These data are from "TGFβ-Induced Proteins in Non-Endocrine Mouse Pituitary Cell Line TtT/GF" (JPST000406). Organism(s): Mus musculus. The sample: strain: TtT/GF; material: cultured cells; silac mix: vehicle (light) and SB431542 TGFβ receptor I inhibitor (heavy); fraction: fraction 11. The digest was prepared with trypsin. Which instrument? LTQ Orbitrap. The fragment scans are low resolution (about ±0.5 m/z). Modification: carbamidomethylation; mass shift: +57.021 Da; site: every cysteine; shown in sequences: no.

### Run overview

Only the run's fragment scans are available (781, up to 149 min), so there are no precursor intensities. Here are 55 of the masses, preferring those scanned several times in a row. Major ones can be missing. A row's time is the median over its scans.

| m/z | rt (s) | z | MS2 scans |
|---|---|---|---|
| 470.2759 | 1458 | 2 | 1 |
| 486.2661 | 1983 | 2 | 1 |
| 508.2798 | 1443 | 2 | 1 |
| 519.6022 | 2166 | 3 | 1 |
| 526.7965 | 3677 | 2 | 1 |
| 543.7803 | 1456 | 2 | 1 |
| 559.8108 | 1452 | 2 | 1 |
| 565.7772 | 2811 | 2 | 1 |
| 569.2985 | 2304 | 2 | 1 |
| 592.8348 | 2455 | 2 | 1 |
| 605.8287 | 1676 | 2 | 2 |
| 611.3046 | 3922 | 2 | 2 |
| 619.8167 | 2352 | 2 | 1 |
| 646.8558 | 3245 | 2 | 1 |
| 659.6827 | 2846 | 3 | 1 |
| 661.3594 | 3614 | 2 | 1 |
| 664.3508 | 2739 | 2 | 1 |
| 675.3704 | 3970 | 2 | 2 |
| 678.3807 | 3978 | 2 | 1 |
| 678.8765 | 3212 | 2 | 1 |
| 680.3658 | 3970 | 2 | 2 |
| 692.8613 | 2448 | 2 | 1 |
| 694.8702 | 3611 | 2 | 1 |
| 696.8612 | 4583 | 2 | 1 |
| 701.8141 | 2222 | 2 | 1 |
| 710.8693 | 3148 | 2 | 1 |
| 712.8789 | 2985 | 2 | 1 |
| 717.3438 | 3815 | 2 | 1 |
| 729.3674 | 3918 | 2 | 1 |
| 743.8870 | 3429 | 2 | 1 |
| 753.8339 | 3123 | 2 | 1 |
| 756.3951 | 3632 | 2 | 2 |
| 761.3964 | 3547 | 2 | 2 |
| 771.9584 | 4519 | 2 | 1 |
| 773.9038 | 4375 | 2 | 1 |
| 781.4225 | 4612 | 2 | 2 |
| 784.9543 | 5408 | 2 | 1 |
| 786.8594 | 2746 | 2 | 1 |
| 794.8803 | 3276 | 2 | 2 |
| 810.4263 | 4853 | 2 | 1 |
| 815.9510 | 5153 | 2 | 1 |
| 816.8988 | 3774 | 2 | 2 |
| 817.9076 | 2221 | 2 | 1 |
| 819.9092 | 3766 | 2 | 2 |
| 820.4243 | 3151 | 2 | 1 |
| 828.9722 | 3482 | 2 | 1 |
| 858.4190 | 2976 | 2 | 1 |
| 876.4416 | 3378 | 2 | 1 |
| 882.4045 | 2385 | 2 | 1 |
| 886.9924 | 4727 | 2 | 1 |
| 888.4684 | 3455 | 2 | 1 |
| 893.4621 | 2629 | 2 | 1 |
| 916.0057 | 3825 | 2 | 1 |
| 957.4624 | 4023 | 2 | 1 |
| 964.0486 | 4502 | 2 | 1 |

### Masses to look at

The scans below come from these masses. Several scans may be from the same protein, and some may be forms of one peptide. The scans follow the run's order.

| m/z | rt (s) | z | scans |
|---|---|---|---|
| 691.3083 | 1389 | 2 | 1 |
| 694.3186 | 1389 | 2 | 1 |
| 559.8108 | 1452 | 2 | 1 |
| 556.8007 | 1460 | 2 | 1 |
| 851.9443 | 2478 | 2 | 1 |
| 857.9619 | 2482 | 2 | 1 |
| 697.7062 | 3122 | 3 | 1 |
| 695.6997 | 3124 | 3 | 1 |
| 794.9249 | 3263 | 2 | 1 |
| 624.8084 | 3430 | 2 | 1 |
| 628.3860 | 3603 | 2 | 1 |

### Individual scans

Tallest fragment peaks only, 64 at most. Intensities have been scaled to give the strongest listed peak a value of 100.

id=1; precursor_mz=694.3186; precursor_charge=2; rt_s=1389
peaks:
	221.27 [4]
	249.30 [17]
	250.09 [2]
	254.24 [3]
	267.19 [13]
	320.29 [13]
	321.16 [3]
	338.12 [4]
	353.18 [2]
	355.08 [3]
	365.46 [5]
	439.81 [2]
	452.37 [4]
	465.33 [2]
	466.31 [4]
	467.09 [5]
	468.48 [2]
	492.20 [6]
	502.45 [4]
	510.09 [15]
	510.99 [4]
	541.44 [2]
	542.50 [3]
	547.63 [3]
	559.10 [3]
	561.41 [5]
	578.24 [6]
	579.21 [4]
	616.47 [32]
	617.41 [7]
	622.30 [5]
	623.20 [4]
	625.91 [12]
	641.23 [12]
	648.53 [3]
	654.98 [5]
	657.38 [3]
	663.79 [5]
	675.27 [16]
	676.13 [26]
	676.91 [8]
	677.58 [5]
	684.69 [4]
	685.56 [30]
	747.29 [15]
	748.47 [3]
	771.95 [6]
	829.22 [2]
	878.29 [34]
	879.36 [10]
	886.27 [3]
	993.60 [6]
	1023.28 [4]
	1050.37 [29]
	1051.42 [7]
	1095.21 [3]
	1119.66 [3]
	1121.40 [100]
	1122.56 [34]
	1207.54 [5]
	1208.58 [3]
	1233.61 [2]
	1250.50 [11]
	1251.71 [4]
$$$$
Rank 1: HEAGDMMGGHAIR[Label:13C(6)] [high, 99%]
From: Cathepsin B (Ctsb, P10605)
Fragment matches: 267.19 -> b2+; 320.29 -> b3-H2O+; 338.12 -> b3+; 439.81 -> y8++; 492.20 -> b5-H2O+; 510.09 -> b5+; 510.99 -> b5+ isotope; 559.10 -> y5+; 616.47 -> y6+; 617.41 -> y6+ isotope; 625.91 -> y12++; 641.23 -> b6+; 685.56 -> prec-H2O++; 747.29 -> y7+; 748.47 -> y7+ isotope; 829.22 -> b8+; 878.29 -> y8+; 879.36 -> y8+ isotope; 886.27 -> b9+; 1023.28 -> b10+; 1050.37 -> y10+; 1051.42 -> y10+ isotope; 1121.40 -> y11+; 1122.56 -> y11+ isotope; 1207.54 -> b12+; 1208.58 -> b12+ isotope; 1250.50 -> y12+

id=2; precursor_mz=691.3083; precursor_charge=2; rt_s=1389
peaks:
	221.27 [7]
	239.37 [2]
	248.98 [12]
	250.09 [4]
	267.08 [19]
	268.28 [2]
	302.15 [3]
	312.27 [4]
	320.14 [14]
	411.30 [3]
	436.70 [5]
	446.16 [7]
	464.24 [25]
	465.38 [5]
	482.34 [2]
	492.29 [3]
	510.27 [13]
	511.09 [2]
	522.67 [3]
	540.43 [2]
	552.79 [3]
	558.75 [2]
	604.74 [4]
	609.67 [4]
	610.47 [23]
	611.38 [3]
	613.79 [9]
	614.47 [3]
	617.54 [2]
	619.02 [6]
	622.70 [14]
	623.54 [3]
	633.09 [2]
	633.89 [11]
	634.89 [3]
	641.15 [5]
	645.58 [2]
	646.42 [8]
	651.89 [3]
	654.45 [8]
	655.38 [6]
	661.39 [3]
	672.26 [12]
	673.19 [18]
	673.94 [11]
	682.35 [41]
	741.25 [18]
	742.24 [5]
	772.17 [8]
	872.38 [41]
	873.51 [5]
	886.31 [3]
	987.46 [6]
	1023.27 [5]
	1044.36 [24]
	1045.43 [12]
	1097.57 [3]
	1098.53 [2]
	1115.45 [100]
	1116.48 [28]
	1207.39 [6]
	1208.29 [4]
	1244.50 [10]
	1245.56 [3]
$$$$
Compared with scan 1, the neutral mass is about 6.02 Da lighter. Shared peaks include that scan's b2+, b5+, b6+, b9+, b10+ and b12+. Shifted by that mass, divided by the ion's charge: scan 1's y6+ to 610.47, y7+ to 741.25, y8+ to 872.38, y8++ to 436.70, y10+ to 1044.36.
Rank 1: HEAGDMMGGHAIR [high, 99%]
From: Cathepsin B (Ctsb, P10605)
Fragment matches: 248.98 -> b2-H2O+; 267.08 -> b2+; 320.14 -> b3-H2O+; 436.70 -> y8++; 492.29 -> b5-H2O+; 510.27 -> b5+; 511.09 -> b5+ isotope; 522.67 -> y10++; 610.47 -> y6+; 611.38 -> y6+ isotope; 613.79 -> y12-H2O++; 622.70 -> y12++; 641.15 -> b6+; 682.35 -> prec-H2O++; 741.25 -> y7+; 742.24 -> y7+ isotope; 772.17 -> b7+; 872.38 -> y8+; 873.51 -> y8+ isotope; 886.31 -> b9+; 987.46 -> y9+; 1023.27 -> b10+; 1044.36 -> y10+; 1045.43 -> y10+ isotope; 1097.57 -> y11-H2O+; 1115.45 -> y11+; 1116.48 -> y11+ isotope; 1207.39 -> b12+; 1208.29 -> b12+ isotope; 1244.50 -> y12+; 1245.56 -> y12+ isotope

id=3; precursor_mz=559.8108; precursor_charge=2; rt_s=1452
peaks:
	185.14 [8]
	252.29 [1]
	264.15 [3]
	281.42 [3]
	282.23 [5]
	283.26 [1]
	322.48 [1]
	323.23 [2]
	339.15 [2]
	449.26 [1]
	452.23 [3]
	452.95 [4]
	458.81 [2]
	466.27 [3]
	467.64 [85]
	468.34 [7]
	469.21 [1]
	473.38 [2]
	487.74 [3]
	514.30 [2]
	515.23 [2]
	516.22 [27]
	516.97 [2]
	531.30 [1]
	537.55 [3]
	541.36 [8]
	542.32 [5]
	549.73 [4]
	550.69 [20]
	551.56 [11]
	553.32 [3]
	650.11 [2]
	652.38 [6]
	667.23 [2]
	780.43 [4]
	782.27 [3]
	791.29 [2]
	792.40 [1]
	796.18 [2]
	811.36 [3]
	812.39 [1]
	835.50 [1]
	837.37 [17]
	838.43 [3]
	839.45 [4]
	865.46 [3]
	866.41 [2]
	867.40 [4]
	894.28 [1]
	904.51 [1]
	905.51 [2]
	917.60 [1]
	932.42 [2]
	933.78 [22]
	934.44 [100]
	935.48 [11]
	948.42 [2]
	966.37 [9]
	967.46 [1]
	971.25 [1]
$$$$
Rank 1: SPPGQVTEAVK[Label:13C(6)] [high, 99%]
From: Aldo-keto reductase family 1 member B1 (Akr1b1, P45376)
Fragment matches: 185.14 -> b2+; 264.15 -> b3-H2O+; 282.23 -> b3+; 452.23 -> y4+; 467.64 -> y9++; 516.22 -> y10++; 550.69 -> prec-H2O++; 553.32 -> y5+; 652.38 -> y6+; 780.43 -> y7+; 837.37 -> y8+; 838.43 -> y8+ isotope; 839.45 -> a9+; 867.40 -> b9+; 934.44 -> y9+; 935.48 -> y9+ isotope; 966.37 -> b10+; 967.46 -> b10+ isotope

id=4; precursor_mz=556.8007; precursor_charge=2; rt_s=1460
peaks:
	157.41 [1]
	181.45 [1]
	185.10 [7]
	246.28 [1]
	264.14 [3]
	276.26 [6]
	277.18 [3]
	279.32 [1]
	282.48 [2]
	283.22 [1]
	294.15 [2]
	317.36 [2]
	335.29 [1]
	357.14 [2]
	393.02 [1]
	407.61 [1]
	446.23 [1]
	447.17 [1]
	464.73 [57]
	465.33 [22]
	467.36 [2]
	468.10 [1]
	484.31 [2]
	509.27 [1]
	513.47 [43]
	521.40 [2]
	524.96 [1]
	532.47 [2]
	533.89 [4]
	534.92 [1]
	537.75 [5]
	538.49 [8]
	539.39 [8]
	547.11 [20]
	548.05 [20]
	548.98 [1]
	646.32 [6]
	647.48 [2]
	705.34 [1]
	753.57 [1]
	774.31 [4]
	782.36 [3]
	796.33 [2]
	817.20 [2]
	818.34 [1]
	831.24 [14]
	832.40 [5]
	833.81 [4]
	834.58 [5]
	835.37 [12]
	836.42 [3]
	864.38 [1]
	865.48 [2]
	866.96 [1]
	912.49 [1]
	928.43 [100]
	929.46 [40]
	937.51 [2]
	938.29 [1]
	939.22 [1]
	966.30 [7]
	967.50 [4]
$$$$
Compared with scan 3, the neutral mass is about 6.02 Da lighter. Shared peaks include that scan's b2+ and b10+. Moved by the same mass: scan 3's y5+ to 547.11, y6+ to 646.32, y7+ to 774.31, y8+ to 831.24, y9+ to 928.43.
Rank 1: SPPGQVTEAVK [high, 99%]
From: Aldo-keto reductase family 1 member B1 (Akr1b1, P45376)
Fragment matches: 185.10 -> b2+; 264.14 -> b3-H2O+; 464.73 -> y9++; 467.36 -> b5+; 513.47 -> y10++; 547.11 -> y5+; 646.32 -> y6+; 647.48 -> y6+ isotope; 774.31 -> y7+; 796.33 -> b8+; 831.24 -> y8+; 832.40 -> y8+ isotope; 928.43 -> y9+; 929.46 -> y9+ isotope; 966.30 -> b10+; 967.50 -> b10+ isotope

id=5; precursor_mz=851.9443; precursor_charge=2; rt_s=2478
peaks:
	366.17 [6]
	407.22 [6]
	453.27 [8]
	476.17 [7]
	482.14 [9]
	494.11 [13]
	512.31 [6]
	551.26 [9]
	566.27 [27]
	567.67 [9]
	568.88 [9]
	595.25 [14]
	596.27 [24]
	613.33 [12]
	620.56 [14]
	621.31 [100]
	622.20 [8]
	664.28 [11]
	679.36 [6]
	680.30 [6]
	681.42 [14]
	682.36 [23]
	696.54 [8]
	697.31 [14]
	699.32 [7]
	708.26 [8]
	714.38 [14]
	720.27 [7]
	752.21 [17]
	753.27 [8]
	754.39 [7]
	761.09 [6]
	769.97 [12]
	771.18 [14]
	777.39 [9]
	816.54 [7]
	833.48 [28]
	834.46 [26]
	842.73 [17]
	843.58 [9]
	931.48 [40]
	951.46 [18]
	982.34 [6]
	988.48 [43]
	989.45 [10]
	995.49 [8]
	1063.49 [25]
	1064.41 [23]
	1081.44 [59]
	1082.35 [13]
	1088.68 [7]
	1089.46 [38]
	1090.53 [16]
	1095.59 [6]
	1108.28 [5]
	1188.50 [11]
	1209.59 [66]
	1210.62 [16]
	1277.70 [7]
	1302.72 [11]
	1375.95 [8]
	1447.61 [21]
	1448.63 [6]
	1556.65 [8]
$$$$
Rank 1: VRPEIINESGNPSYK [high, 99%]
From: Thioredoxin domain-containing protein 12 (Txndc12, Q9CQU0)
Fragment matches: 476.17 -> y4-H2O+; 482.14 -> b4+; 494.11 -> y4+; 595.25 -> b5+; 680.30 -> a6+; 697.31 -> b13++; 708.26 -> b6+; 752.21 -> y7+; 753.27 -> y7+ isotope; 842.73 -> prec-H2O++; 951.46 -> b8+; 995.49 -> y9+; 1095.59 -> b10+; 1209.59 -> b11+; 1210.62 -> b11+ isotope; 1447.61 -> y13+; 1448.63 -> y13+ isotope; 1556.65 -> b14+

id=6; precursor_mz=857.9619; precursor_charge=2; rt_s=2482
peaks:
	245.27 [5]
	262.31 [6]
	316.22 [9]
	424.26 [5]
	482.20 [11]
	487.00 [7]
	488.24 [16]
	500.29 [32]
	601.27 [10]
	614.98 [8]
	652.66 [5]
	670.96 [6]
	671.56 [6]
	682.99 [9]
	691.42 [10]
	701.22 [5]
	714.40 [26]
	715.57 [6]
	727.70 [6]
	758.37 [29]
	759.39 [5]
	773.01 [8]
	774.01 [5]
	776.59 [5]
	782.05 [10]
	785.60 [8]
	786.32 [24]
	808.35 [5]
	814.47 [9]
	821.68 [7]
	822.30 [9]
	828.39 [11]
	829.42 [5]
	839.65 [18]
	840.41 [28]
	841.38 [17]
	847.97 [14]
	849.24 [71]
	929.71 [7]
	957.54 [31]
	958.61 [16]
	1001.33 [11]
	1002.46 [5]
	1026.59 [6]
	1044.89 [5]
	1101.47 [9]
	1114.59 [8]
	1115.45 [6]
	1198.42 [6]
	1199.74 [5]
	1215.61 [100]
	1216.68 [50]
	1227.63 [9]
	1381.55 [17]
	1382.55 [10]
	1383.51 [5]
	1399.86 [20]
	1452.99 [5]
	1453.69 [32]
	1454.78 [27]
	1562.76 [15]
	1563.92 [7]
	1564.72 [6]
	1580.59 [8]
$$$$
Rank 1: VR[Label:13C(6)]PEIINESGNPSYK[Label:13C(6)] [high, 99%]
From: Thioredoxin domain-containing protein 12 (Txndc12, Q9CQU0)
Fragment matches: 245.27 -> b2-NH3+; 262.31 -> b2+; 316.22 -> y2+; 482.20 -> y4-H2O+; 488.24 -> b4+; 500.29 -> y4+; 601.27 -> b5+; 714.40 -> b6+; 715.57 -> b6+ isotope; 758.37 -> y7+; 759.39 -> y7+ isotope; 782.05 -> b14++; 808.35 -> y14++; 828.39 -> b7+; 829.42 -> b7+ isotope; 849.24 -> prec-H2O++; 957.54 -> b8+; 958.61 -> b8+ isotope; 1001.33 -> y9+; 1002.46 -> y9+ isotope; 1026.59 -> b9-H2O+; 1101.47 -> b10+; 1114.59 -> y10+; 1115.45 -> y10+ isotope; 1215.61 -> b11+; 1216.68 -> b11+ isotope; 1227.63 -> y11+; 1453.69 -> y13+; 1454.78 -> y13+ isotope; 1562.76 -> b14+; 1563.92 -> b14+ isotope

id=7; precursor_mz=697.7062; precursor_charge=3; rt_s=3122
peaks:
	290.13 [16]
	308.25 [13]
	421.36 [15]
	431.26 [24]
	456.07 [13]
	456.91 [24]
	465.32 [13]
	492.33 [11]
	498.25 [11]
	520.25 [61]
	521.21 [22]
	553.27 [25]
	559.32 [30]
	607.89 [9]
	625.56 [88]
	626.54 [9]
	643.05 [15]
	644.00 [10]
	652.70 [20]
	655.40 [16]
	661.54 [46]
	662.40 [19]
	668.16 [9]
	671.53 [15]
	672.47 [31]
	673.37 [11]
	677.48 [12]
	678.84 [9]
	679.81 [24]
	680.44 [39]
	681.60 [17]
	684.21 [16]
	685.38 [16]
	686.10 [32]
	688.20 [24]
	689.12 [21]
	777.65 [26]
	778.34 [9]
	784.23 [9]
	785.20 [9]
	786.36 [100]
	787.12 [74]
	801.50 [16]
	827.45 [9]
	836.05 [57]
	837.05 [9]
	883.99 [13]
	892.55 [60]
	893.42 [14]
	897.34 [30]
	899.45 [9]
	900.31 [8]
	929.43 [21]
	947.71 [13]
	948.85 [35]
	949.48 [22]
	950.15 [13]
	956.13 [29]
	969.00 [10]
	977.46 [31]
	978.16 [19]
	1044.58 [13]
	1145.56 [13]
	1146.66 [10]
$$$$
Rank 1: HGLLVPNNTTDQELQHIR[Label:13C(6)] [high, 99%]
From: Eukaryotic translation initiation factor 6 (Eif6, O55135)
Fragment matches: 290.13 -> b3-H2O+; 308.25 -> b3+; 421.36 -> b4+; 431.26 -> y3+; 492.33 -> a5+ or y12+++; 520.25 -> b5+; 521.21 -> b5+ isotope; 559.32 -> y4+; 655.40 -> y5-NH3+; 672.47 -> y5+; 673.37 -> y5+ isotope; 786.36 -> y13++; 801.50 -> y6+; 836.05 -> y14++; 892.55 -> y15++; 899.45 -> b16++; 929.43 -> y7+; 948.85 -> y16++; 956.13 -> b17++; 977.46 -> y17++; 1044.58 -> y8+; 1145.56 -> y9+; 1146.66 -> y9+ isotope

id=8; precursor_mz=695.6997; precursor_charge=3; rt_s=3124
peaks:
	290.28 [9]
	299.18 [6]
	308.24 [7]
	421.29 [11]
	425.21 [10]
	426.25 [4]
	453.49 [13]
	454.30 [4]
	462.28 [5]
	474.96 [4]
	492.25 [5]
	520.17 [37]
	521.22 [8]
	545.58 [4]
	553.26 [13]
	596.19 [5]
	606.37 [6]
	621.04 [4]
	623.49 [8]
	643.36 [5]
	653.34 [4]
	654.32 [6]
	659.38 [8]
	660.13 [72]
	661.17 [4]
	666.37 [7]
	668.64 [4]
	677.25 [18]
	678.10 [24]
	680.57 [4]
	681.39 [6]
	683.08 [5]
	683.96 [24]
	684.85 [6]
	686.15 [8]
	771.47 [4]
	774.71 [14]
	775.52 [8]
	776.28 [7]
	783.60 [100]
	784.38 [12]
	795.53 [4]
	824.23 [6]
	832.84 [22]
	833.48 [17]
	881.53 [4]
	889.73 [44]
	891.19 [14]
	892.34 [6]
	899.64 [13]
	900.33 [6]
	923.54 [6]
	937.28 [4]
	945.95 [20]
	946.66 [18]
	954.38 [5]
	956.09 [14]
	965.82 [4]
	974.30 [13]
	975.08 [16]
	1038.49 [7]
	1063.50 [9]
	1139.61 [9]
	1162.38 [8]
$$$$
Relative to scan 7, the neutral mass is about 6.02 Da lighter. The peaks in common include that scan's b3+, b4+, b16++ and b17++. Moved by the same mass: scan 7's y3+ to 425.21, y4+ to 553.26, y5+ to 666.37, y6+ to 795.53, y7+ to 923.54.
Rank 1: HGLLVPNNTTDQELQHIR [high, 99%]
From: Eukaryotic translation initiation factor 6 (Eif6, O55135)
Fragment matches: 308.24 -> b3+; 421.29 -> b4+; 425.21 -> y3+; 426.25 -> y3+ isotope; 462.28 -> y7++; 520.17 -> b5+ or y8++; 553.26 -> y4+; 621.04 -> y10++; 666.37 -> y5+; 678.10 -> y11++; 783.60 -> y13++; 795.53 -> y6+; 832.84 -> y14++; 889.73 -> y15++; 899.64 -> b16++; 923.54 -> y7+; 945.95 -> y16++; 956.09 -> b17++; 1038.49 -> y8+; 1139.61 -> y9+

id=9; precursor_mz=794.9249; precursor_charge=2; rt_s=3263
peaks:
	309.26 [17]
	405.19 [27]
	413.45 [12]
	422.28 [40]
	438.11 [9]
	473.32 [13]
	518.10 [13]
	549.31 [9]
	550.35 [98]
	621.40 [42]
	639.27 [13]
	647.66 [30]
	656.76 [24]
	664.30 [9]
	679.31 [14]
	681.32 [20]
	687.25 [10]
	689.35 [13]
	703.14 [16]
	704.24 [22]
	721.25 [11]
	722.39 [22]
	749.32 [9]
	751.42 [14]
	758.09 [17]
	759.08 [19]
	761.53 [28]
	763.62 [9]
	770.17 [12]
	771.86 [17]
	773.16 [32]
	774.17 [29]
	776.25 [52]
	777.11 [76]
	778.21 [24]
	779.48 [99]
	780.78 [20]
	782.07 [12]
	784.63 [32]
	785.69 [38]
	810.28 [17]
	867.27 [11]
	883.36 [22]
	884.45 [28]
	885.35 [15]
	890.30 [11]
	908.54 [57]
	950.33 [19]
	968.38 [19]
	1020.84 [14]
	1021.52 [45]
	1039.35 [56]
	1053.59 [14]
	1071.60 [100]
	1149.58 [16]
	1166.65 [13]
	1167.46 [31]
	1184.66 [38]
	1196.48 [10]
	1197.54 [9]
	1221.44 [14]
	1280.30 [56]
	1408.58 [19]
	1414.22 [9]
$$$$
Rank 1: IYQIYEGTAQIQR[Label:13C(6)] [high, 99%]
From: Medium-chain specific acyl-CoA dehydrogenase, mitochondrial (Acadm, P45952)
Fragment matches: 309.26 -> y2+; 405.19 -> b3+; 422.28 -> y3+; 550.35 -> y4+; 621.40 -> y5+; 664.30 -> b5-NH3+; 681.32 -> b5+; 722.39 -> y6+; 779.48 -> y7+; 785.69 -> prec-H2O++; 810.28 -> b6+; 908.54 -> y8+; 968.38 -> b8+; 1021.52 -> b9-H2O+; 1053.59 -> y9-H2O+; 1071.60 -> y9+; 1149.58 -> b10-H2O+; 1166.65 -> y10-H2O+; 1167.46 -> b10+; 1184.66 -> y10+; 1408.58 -> b12+

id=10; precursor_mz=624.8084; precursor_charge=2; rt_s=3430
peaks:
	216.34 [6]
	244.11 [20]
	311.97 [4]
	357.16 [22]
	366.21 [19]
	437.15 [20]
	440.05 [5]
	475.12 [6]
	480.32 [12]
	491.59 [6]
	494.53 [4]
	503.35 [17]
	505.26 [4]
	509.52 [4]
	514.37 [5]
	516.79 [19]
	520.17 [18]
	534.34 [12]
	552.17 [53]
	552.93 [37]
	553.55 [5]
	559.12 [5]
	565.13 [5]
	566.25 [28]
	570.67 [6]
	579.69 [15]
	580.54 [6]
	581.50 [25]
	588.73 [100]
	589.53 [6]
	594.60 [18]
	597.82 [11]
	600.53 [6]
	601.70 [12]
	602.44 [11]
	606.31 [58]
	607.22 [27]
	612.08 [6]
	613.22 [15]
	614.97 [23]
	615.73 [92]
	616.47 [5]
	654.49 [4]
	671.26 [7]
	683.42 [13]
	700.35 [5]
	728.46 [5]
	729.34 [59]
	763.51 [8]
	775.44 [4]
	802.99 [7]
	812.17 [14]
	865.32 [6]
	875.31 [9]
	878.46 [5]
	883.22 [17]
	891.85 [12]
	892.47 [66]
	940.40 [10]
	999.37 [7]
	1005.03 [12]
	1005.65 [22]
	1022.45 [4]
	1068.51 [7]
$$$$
Rank 1: GWLYYEAGQR[Label:13C(6)] [high, 99%]
From: Plectin (Plec, Q9QXS1)
Fragment matches: 244.11 -> b2+; 357.16 -> b3+; 366.21 -> y3+; 437.15 -> y4+; 503.35 -> y8++; 520.17 -> b4+; 566.25 -> y5+; 615.73 -> prec-H2O++; 683.42 -> b5+; 729.34 -> y6+; 812.17 -> b6+; 865.32 -> b7-H2O+; 875.31 -> y7-NH3+; 883.22 -> b7+; 892.47 -> y7+; 940.40 -> b8+; 1005.65 -> y8+; 1068.51 -> b9+

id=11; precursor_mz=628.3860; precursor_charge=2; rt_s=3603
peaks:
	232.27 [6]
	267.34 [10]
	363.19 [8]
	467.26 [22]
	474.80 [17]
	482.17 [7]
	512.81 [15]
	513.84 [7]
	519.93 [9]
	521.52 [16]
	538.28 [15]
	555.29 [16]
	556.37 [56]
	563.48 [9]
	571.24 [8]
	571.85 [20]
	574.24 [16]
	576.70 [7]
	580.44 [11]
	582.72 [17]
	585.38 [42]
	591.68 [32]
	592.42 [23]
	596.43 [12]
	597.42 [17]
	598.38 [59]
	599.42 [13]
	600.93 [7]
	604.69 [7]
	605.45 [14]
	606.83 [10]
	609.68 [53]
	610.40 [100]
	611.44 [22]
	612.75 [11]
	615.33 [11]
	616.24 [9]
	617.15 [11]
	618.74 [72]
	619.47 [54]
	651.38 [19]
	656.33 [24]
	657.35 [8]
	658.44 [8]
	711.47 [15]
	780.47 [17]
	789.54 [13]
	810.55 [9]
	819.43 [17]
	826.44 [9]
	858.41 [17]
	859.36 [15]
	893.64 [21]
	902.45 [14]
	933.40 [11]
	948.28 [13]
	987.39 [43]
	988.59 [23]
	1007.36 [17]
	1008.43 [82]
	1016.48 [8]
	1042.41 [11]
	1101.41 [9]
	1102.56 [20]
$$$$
Rank 1: LK[Label:13C(6)]DLEALLNSK[Label:13C(6)] [high, 99%]
From: Prelamin-A/C (Lmna, P48678)
Fragment matches: 363.19 -> b3+; 467.26 -> y4+; 571.85 -> y10++; 580.44 -> y5+; 605.45 -> b5+; 619.47 -> prec-H2O++; 651.38 -> y6+; 658.44 -> b6-H2O+; 780.47 -> y7+; 789.54 -> b7+; 893.64 -> y8+; 902.45 -> b8+; 1008.43 -> y9+; 1016.48 -> b9+

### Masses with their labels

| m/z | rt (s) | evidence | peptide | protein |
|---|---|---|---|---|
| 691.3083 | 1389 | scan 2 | HEAGDMMGGHAIR | Ctsb |
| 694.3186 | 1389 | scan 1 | HEAGDMMGGHAIR[Label:13C(6)] | Ctsb |
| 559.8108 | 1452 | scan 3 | SPPGQVTEAVK[Label:13C(6)] | Akr1b1 |
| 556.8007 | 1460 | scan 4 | SPPGQVTEAVK | Akr1b1 |
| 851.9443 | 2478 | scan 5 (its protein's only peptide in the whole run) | VRPEIINESGNPSYK | Txndc12 (rests on one peptide) |
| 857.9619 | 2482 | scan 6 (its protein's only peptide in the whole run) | VR[Label:13C(6)]PEIINESGNPSYK[Label:13C(6)] | Txndc12 (rests on one peptide) |
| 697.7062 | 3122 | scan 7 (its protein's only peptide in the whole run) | HGLLVPNNTTDQELQHIR[Label:13C(6)] | Eif6 (rests on one peptide) |
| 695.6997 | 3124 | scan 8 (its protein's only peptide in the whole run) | HGLLVPNNTTDQELQHIR | Eif6 (rests on one peptide) |
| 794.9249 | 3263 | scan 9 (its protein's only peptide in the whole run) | IYQIYEGTAQIQR[Label:13C(6)] | Acadm (rests on one peptide) |
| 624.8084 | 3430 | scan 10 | GWLYYEAGQR[Label:13C(6)] | Plec |
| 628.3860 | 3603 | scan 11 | LK[Label:13C(6)]DLEALLNSK[Label:13C(6)] | Lmna |